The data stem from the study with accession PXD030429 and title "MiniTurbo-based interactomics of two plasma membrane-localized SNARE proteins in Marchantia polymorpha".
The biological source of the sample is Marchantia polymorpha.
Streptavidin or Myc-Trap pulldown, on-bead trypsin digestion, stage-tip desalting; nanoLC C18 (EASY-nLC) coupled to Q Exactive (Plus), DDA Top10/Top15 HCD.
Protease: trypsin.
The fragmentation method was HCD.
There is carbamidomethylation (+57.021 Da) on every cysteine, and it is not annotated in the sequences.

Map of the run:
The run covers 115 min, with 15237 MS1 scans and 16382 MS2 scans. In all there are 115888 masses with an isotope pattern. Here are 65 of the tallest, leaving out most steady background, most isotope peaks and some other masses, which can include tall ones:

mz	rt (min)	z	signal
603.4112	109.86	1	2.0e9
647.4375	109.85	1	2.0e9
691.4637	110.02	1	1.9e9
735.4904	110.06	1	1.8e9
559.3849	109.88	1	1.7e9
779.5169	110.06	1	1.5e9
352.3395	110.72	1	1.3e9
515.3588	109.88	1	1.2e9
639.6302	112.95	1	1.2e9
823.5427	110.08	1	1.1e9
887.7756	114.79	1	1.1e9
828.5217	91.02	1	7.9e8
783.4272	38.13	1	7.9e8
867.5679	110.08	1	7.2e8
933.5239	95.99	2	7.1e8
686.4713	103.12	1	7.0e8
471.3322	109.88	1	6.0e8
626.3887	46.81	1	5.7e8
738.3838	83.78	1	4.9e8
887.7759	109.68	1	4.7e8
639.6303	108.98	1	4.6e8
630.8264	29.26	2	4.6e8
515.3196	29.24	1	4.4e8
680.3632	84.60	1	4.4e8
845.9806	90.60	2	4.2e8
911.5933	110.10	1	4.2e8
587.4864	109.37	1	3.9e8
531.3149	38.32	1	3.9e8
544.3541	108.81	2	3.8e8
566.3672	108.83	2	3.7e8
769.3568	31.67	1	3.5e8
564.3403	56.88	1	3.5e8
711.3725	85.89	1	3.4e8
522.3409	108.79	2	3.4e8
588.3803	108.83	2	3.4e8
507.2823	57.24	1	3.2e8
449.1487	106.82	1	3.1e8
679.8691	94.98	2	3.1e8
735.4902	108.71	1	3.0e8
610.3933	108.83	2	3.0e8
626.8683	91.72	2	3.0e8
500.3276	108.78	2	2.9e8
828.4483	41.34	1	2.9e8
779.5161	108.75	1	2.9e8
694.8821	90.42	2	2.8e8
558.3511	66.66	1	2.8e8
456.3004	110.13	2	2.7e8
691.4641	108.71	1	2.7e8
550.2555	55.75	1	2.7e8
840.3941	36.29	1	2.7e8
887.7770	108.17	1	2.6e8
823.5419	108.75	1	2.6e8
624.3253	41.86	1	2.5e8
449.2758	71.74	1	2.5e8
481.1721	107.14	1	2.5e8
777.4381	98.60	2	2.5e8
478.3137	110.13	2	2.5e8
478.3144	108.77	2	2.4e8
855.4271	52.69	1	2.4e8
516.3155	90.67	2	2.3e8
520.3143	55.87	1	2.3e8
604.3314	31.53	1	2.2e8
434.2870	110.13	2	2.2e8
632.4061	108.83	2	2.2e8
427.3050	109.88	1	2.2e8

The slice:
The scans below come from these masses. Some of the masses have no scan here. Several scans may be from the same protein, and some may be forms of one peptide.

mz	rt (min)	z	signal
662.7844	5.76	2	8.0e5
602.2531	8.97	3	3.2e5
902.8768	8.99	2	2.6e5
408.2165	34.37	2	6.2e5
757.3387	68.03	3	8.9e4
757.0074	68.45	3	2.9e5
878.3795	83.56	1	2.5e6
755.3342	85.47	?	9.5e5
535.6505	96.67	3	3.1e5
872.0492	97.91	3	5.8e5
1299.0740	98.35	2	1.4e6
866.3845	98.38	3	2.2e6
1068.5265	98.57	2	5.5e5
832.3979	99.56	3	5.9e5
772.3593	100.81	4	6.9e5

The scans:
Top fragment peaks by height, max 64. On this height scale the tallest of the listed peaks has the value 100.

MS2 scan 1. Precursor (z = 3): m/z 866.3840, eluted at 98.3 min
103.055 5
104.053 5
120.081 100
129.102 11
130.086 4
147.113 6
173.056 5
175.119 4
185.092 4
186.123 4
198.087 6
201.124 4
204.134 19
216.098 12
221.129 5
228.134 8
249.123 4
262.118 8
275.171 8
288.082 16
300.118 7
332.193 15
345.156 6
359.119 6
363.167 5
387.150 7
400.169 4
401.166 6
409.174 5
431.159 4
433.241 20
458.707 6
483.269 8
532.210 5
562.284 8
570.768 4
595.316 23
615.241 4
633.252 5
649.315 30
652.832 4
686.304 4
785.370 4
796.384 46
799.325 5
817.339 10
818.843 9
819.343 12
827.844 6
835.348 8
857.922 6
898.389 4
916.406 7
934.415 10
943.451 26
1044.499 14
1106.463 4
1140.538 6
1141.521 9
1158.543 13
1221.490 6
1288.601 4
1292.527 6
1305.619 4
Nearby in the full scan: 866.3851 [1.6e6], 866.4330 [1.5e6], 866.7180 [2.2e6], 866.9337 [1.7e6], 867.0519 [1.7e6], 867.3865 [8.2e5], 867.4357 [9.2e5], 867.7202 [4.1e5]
Peptide matches:
1. MPSDTTTTVGDDAFNTFFSETGAGK, 0.99
Labelled peaks: 147.11 -> y1; 204.13 -> y2; 275.17 -> y3; 332.19 -> y4; 433.24 -> y5; 562.28 -> y6; 649.32 -> y7; 796.38 -> y8; 943.45 -> y9; 1044.50 -> y10; 1158.54 -> y11; 1305.62 -> y12; 431.16 -> b4; 532.21 -> b5; 633.25 -> b6; 835.35 -> b8; 934.42 -> b9; 1106.46 -> b11; 1221.49 -> b12; 1292.53 -> b13; 129.10 -> y1-H2O; 130.09 -> y1-NH3; 186.12 -> y2-H2O; 1140.54 -> y11-H2O; 570.77 -> y11-H2O^2; 615.24 -> b6-H2O; 817.34 -> b8-H2O; 916.41 -> b9-H2O; 173.06 -> internal-GD; 185.09 -> internal-PS; 198.09 -> internal-NT-H2O; 201.12 -> internal-TV; 216.10 -> internal-NT; 221.13 -> internal-TF-CO; 249.12 -> internal-TF; 262.12 -> internal-FN; 288.08 -> internal-GDD; 300.12 -> internal-PSD; 345.16 -> internal-FNT-H2O; 359.12 -> internal-GDDA; 363.17 -> internal-FNT; 387.15 -> internal-VGDD; 401.17 -> internal-PSDT; 104.05 -> imm(M); 120.08 -> imm(F)

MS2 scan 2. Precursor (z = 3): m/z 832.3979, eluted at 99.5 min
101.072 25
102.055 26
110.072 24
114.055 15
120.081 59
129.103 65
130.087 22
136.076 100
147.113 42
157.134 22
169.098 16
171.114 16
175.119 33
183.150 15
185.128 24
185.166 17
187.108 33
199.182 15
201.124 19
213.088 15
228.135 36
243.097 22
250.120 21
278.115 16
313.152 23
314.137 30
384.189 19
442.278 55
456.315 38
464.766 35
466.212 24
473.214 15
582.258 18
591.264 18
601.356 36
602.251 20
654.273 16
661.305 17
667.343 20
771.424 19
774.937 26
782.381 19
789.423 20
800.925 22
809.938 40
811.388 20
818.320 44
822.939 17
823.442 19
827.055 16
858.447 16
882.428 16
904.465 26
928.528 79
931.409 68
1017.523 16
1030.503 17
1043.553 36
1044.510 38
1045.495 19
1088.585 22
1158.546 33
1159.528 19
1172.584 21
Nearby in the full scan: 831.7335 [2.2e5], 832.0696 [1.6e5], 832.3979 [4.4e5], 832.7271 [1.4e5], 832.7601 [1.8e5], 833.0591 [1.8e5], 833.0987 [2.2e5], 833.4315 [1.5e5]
Peptide matches:
1. SDRGADSELLN[Deamidated]YEDPFNNPLVK as its M+1 isotope, 0.75
2. SDRGADSELLNYEDPFNNPLVK as its M+2 isotope, 0.15
A deamidated peptide is hard to tell from a heavier isotope of the unmodified one.
Labelled peaks for the leading candidate: 147.11 -> y1; 456.32 -> y4; 928.53 -> y8; 464.77 -> y8^2; 1043.55 -> y9; 1172.58 -> y10; 782.38 -> y13^2; 602.25 -> b6; 818.32 -> b8; 931.41 -> b9; 466.21 -> b9^2; 1044.51 -> b10; 1159.53 -> b11; 129.10 -> y1-H2O; 130.09 -> y1-NH3; 473.21 -> internal-PFNN; 102.06 -> imm(E); 120.08 -> imm(F); 136.08 -> imm(Y)

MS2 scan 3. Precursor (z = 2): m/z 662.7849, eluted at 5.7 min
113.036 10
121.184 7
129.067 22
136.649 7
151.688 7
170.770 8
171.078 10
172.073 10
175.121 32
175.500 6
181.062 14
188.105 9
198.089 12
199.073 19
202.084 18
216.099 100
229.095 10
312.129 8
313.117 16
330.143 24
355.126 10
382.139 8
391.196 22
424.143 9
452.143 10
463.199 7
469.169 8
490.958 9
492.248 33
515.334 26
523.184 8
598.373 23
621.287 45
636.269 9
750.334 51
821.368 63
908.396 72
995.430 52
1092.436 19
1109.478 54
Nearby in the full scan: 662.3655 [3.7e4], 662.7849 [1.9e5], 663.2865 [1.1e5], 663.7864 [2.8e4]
Peptide matches:
1. TNNSSAEETSER, 0.99
Labelled peaks: 175.12 -> y1; 391.20 -> y3; 492.25 -> y4; 621.29 -> y5; 750.33 -> y6; 821.37 -> y7; 908.40 -> y8; 995.43 -> y9; 1109.48 -> y10; 216.10 -> b2; 330.14 -> b3; 198.09 -> b2-H2O; 199.07 -> b2-NH3; 312.13 -> b3-H2O; 313.12 -> b3-NH3; 188.11 -> a2; 202.08 -> internal-NS; 229.10 -> internal-NN

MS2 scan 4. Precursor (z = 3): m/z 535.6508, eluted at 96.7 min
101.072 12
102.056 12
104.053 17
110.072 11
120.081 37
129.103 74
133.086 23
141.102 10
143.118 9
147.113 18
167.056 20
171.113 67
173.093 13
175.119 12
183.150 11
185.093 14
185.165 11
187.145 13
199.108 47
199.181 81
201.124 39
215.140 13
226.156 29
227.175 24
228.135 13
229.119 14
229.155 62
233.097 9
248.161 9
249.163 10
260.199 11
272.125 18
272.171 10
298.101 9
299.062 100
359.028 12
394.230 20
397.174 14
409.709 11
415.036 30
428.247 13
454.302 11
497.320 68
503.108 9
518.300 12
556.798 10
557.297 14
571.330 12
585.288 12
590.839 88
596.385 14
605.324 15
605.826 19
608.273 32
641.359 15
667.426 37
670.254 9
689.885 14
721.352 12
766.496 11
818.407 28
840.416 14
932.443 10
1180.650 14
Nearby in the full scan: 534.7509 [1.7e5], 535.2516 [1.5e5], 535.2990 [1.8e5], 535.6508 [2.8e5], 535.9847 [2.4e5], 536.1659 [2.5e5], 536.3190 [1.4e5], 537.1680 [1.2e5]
Peptide matches:
1. LIPTPSETVAVPKPR, 0.99
Labelled peaks: 175.12 -> y1; 272.17 -> y2; 497.32 -> y4; 249.16 -> y4^2; 596.39 -> y5; 667.43 -> y6; 766.50 -> y7; 1180.65 -> y11; 590.84 -> y11^2; 641.36 -> y12^2; 689.89 -> y13^2; 227.18 -> b2; 199.18 -> a2; 585.29 -> internal-PSETVA; 102.06 -> imm(E)

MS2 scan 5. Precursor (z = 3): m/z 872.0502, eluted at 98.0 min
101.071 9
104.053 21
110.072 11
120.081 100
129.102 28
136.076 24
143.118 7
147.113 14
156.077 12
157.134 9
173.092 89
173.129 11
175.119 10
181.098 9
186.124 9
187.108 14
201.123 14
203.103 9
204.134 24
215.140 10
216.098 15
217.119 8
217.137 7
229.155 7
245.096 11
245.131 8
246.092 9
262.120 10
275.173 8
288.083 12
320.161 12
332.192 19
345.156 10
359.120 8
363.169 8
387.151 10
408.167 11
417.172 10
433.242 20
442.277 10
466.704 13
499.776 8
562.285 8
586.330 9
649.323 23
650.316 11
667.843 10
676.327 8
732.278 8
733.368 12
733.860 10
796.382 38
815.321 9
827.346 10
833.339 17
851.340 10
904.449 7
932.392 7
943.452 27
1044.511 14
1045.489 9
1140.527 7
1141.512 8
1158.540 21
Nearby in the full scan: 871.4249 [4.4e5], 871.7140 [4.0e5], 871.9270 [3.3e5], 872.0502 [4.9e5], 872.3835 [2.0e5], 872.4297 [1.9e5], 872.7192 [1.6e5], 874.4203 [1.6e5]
Peptide matches:
1. M[Oxidation]PSDTTTTVGDDAFNTFFSETGAGK as its M+1 isotope, 0.99
Labelled peaks: 147.11 -> y1; 204.13 -> y2; 275.17 -> y3; 332.19 -> y4; 433.24 -> y5; 562.29 -> y6; 649.32 -> y7; 796.38 -> y8; 943.45 -> y9; 1044.51 -> y10; 1158.54 -> y11; 1141.51 -> y22^2; 245.10 -> b2; 851.34 -> b8; 129.10 -> y1-H2O; 186.12 -> y2-H2O; 187.11 -> y2-NH3; 1140.53 -> y11-H2O; 181.10 -> b2-CH4SO; 732.28 -> b7-H2O; 833.34 -> b8-H2O; 932.39 -> b9-H2O; 173.13 -> internal-TV-CO; 201.12 -> internal-TV; 203.10 -> internal-TT; 216.10 -> internal-NT; 262.12 -> internal-FN; 288.08 -> internal-GDD; 345.16 -> internal-FNT-H2O; 359.12 -> internal-GDDA; 363.17 -> internal-FNT; 387.15 -> internal-VGDD; 104.05 -> imm(M); 120.08 -> imm(F)

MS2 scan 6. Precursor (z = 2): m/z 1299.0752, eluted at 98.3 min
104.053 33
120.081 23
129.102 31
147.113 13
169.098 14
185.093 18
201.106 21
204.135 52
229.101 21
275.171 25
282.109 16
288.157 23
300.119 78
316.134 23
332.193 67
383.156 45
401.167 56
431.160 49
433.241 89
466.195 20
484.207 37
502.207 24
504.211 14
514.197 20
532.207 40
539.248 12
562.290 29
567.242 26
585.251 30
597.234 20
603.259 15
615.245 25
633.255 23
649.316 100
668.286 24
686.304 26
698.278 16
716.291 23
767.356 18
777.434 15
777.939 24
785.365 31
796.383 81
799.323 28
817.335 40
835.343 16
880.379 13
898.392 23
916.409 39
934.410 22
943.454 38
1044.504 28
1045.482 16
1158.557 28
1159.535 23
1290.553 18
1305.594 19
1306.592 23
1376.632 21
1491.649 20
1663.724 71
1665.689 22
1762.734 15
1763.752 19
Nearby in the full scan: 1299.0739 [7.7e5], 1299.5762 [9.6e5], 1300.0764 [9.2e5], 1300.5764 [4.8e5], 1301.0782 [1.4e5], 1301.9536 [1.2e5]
The same neutral mass as scan 1, at another charge and at about the same time. Shared peaks include scan 1's y4, y5, y6, y7, y8, y9, y10 and y11.
Peptide matches:
1. MPSDTTTTVGDDAFNTFFSETGAGK, 0.99
Labelled peaks: 147.11 -> y1; 204.14 -> y2; 275.17 -> y3; 332.19 -> y4; 433.24 -> y5; 562.29 -> y6; 649.32 -> y7; 796.38 -> y8; 943.45 -> y9; 1044.50 -> y10; 1158.56 -> y11; 1663.72 -> y16; 229.10 -> b2; 316.13 -> b3; 431.16 -> b4; 532.21 -> b5; 633.26 -> b6; 835.34 -> b8; 934.41 -> b9; 129.10 -> y1-H2O; 514.20 -> b5-H2O; 615.25 -> b6-H2O; 716.29 -> b7-H2O; 817.34 -> b8-H2O; 916.41 -> b9-H2O; 201.11 -> a2; 504.21 -> a5; 1290.55 -> prec-NH3^2; 185.09 -> internal-PS; 282.11 -> internal-PSD-H2O; 300.12 -> internal-PSD; 401.17 -> internal-PSDT; 603.26 -> internal-PSDTTT; 104.05 -> imm(M); 120.08 -> imm(F)

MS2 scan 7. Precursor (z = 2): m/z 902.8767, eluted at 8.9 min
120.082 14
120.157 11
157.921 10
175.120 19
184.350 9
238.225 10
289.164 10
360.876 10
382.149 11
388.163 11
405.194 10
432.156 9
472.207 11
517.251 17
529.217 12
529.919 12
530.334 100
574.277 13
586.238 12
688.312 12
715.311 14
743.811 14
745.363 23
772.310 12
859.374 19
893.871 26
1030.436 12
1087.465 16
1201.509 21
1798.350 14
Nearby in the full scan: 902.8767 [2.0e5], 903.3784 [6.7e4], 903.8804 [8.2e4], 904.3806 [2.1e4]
Peptide matches:
1. FGGGGGGGGGGGGGGGGGGGGGGGGGGR, 0.90
Labelled peaks: 175.12 -> y1; 289.16 -> y3; 517.25 -> y7; 574.28 -> y8; 688.31 -> y10; 859.37 -> y13; 1030.44 -> y16; 1087.47 -> y17; 1201.51 -> y19; 715.31 -> y23^2; 743.81 -> y24^2; 772.31 -> y25^2; 529.22 -> b8-H2O; 586.24 -> b9-H2O; 893.87 -> prec-H2O^2; 120.08 -> imm(F)

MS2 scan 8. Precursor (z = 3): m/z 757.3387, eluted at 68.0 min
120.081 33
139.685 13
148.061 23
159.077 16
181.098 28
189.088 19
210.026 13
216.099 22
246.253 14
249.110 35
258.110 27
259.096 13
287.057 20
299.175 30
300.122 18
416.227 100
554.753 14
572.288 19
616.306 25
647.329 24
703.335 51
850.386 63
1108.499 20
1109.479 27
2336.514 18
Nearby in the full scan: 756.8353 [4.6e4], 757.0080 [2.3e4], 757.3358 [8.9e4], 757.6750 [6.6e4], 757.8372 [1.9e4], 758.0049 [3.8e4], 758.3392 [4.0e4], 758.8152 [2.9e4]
Peptide matches:
1. TGGSSSSIN[Deamidated]GQGQGGGSFSAEPGSR, 0.70
2. TGGSSSSINGQGQGGGSFSAEPGSR as its M+1 isotope, 0.10
3. other, 0.20
A deamidated peptide is hard to tell from a heavier isotope of the unmodified one.
Labelled peaks for the leading candidate: 416.23 -> y4; 616.31 -> y6; 703.34 -> y7; 1108.50 -> y12; 554.75 -> y12^2; 159.08 -> b2; 216.10 -> b3; 120.08 -> imm(F)

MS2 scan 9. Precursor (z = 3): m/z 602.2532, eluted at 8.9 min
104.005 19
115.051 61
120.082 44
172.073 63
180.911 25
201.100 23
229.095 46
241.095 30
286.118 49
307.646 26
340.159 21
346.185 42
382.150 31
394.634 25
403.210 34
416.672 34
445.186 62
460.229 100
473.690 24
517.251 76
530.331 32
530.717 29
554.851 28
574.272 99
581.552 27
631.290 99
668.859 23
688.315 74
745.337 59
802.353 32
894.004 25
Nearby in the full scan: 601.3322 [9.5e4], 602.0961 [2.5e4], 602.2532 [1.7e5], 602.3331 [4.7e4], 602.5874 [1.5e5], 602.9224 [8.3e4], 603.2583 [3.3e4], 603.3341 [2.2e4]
Same neutral mass as scan 7, at another charge and at about the same time. Shared peaks include scan 7's y7, y8 and y10.
Peptide matches:
1. FGGGGGGGGGGGGGGGGGGGGGGGGGGR, 0.90
Labelled peaks: 346.19 -> y4; 403.21 -> y5; 460.23 -> y6; 517.25 -> y7; 574.27 -> y8; 631.29 -> y9; 688.32 -> y10; 745.34 -> y11; 802.35 -> y12; 115.05 -> internal-GG; 172.07 -> internal-GGG; 229.10 -> internal-GGGG; 120.08 -> imm(F)

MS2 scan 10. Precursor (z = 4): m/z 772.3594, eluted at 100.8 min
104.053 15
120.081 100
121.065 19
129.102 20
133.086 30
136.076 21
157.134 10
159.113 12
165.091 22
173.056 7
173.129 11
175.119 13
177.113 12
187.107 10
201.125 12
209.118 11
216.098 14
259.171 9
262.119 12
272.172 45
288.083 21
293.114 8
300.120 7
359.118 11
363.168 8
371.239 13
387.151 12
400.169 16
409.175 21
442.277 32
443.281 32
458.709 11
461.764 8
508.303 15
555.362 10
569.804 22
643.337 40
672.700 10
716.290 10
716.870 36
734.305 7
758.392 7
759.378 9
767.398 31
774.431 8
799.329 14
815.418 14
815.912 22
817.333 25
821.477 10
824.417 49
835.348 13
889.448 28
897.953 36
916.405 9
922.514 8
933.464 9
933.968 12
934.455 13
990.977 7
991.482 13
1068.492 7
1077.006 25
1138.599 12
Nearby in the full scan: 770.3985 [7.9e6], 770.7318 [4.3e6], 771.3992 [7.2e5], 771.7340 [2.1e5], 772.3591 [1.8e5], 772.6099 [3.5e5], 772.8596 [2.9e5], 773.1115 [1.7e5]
Relative to scan 6, this peptide measures about 489.27 Da heavier. Shared peaks include that scan's b8. Shifted by that mass: that scan's y4 to 821.48 (y8 here), y5 to 922.51 (y9 here), y7 to 1138.60 (y11 here).
Peptide matches:
1. MPSDTTTTVGDDAFNTFFSETGAGKHVPR, 0.99
Labelled peaks: 175.12 -> y1; 272.17 -> y2; 371.24 -> y3; 508.30 -> y4; 821.48 -> y8; 922.51 -> y9; 461.76 -> y9^2; 1138.60 -> y11; 569.80 -> y11^2; 643.34 -> y12^2; 716.87 -> y13^2; 767.40 -> y14^2; 824.42 -> y15^2; 897.95 -> y16^2; 933.46 -> y17^2; 990.98 -> y18^2; 1077.01 -> y20^2; 734.31 -> b7; 835.35 -> b8; 758.39 -> y14-H2O^2; 815.42 -> y15-H2O^2; 815.91 -> y15-NH3^2; 889.45 -> y16-NH3^2; 1068.49 -> y20-NH3^2; 716.29 -> b7-H2O; 817.33 -> b8-H2O; 916.41 -> b9-H2O; 173.06 -> internal-GD; 173.13 -> internal-TV-CO; 201.13 -> internal-TV; 216.10 -> internal-NT; 262.12 -> internal-FN; 288.08 -> internal-GDD; 300.12 -> internal-PSD; 359.12 -> internal-GDDA; 363.17 -> internal-FNT; 387.15 -> internal-VGDD; 104.05 -> imm(M); 120.08 -> imm(F); 933.97 -> y17^2 iso1; 991.48 -> y18^2 iso1

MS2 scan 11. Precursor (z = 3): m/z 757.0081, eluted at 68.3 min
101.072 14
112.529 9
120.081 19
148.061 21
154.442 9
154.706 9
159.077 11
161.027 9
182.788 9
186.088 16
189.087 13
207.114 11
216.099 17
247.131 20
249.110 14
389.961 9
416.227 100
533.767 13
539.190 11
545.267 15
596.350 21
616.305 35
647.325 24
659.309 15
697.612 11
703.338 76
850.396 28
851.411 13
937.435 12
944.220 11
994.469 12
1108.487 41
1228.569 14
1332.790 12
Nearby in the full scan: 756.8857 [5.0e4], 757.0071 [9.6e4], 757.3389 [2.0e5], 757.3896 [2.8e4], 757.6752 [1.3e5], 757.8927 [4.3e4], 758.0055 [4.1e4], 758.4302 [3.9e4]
Peptide matches:
1. TGGSSSSINGQGQGGGSFSAEPGSR, 0.90
Labelled peaks: 416.23 -> y4; 545.27 -> y5; 616.31 -> y6; 703.34 -> y7; 850.40 -> y8; 937.44 -> y9; 994.47 -> y10; 1108.49 -> y12; 159.08 -> b2; 216.10 -> b3; 659.31 -> b8-H2O; 186.09 -> internal-GQ; 101.07 -> imm(Q); 120.08 -> imm(F)

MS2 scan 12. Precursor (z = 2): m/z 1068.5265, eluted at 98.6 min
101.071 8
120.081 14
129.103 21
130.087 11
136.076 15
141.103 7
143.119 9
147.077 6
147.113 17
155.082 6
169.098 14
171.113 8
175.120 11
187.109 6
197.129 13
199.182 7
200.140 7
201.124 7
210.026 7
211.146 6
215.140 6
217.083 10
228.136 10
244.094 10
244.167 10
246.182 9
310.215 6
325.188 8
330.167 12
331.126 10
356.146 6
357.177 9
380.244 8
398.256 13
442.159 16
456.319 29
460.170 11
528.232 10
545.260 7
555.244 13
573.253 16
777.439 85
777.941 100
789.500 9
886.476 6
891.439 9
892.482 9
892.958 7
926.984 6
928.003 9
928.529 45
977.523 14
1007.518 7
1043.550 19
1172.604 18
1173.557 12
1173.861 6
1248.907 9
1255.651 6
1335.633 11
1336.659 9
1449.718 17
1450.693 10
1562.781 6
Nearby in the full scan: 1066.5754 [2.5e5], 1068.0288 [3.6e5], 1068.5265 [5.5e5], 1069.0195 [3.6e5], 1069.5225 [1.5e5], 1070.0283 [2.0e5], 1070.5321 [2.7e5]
Peptide matches:
1. GADSELLNYEDPFNNPLVK as its M+1 isotope, 0.90
Labelled peaks: 147.11 -> y1; 246.18 -> y2; 456.32 -> y4; 928.53 -> y8; 1043.55 -> y9; 1172.60 -> y10; 1449.72 -> y12; 1562.78 -> y13; 244.09 -> b3; 331.13 -> b4; 460.17 -> b5; 573.25 -> b6; 129.10 -> y1-H2O; 130.09 -> y1-NH3; 442.16 -> b5-H2O; 555.24 -> b6-H2O; 101.07 -> a2; 545.26 -> a6; 310.22 -> internal-PLV; 325.19 -> internal-NPL; 330.17 -> internal-SEL; 120.08 -> imm(F); 136.08 -> imm(Y)

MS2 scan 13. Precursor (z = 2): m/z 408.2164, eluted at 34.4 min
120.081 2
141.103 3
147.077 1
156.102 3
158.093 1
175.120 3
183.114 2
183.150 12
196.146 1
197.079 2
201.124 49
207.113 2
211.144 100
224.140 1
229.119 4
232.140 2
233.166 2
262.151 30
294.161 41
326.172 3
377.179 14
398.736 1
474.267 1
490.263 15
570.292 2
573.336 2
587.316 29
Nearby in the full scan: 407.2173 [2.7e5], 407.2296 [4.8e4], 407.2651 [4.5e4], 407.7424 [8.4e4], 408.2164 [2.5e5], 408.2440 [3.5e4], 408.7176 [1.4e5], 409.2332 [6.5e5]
Peptide matches:
1. DIPLDSR, 0.99
Labelled peaks: 175.12 -> y1; 262.15 -> y2; 377.18 -> y3; 490.26 -> y4; 587.32 -> y5; 294.16 -> y5^2; 229.12 -> b2; 326.17 -> b3; 158.09 -> y1-NH3; 570.29 -> y5-NH3; 201.12 -> a2; 183.15 -> internal-IP-CO; 211.14 -> internal-IP

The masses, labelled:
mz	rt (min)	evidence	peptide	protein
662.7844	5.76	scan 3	TNNSSAEETSER	Protein MULTIPLE CHLOROPLAST DIVISION SITE 1 (A0A176WJG0)
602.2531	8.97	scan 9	FGGGGGGGGGGGGGGGGGGGGGGGGGGR	C3H1-type domain-containing protein (A0A2R6X7V9)
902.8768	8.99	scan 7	FGGGGGGGGGGGGGGGGGGGGGGGGGGR	C3H1-type domain-containing protein (A0A2R6X7V9)
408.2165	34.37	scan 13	DIPLDSR	Protein MULTIPLE CHLOROPLAST DIVISION SITE 1 (A0A176WJG0)
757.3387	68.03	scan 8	TGGSSSSIN[Deamidated]GQGQGGGSFSAEPGSR (uncertain)	Protein MULTIPLE CHLOROPLAST DIVISION SITE 1 (A0A176WJG0), if the peptide is right
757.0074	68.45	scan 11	TGGSSSSINGQGQGGGSFSAEPGSR	Protein MULTIPLE CHLOROPLAST DIVISION SITE 1 (A0A176WJG0)
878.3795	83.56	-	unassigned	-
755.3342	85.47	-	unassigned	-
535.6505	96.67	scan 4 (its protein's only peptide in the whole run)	LIPTPSETVAVPKPR	Rad21/Rec8-like protein N-terminal domain-containing protein (A0AAF6BF03) (rests on one peptide)
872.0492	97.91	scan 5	M[Oxidation]PSDTTTTVGDDAFNTFFSETGAGK as its M+1 isotope	Tubulin alpha chain (A0AAF6B4W7)
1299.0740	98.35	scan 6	MPSDTTTTVGDDAFNTFFSETGAGK	Tubulin alpha chain (A0AAF6B4W7)
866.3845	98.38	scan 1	MPSDTTTTVGDDAFNTFFSETGAGK	Tubulin alpha chain (A0AAF6B4W7)
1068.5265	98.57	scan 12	GADSELLNYEDPFNNPLVK as its M+1 isotope	Protein MULTIPLE CHLOROPLAST DIVISION SITE 1 (A0A176WJG0)
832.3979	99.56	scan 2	SDRGADSELLN[Deamidated]YEDPFNNPLVK as its M+1 isotope (uncertain)	Protein MULTIPLE CHLOROPLAST DIVISION SITE 1 (A0A176WJG0)
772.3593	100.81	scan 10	MPSDTTTTVGDDAFNTFFSETGAGKHVPR	Tubulin alpha chain (A0AAF6B4W7)

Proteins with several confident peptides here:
- Scans 1, 5, 6 and 10: 2 peptides of Tubulin alpha chain (Mp_4g00550, A0AAF6B4W7). These scans cover residues 36-64 of its 451 residues.
- Scans 2, 3, 11, 12 and 13: 5 peptides of Protein MULTIPLE CHLOROPLAST DIVISION SITE 1 (AXG93_3242s1170, A0A176WJG0). These scans cover residues 149-155, 223-244, 377-388 and 410-434 of its 462 residues. Scan 8 may belong here too.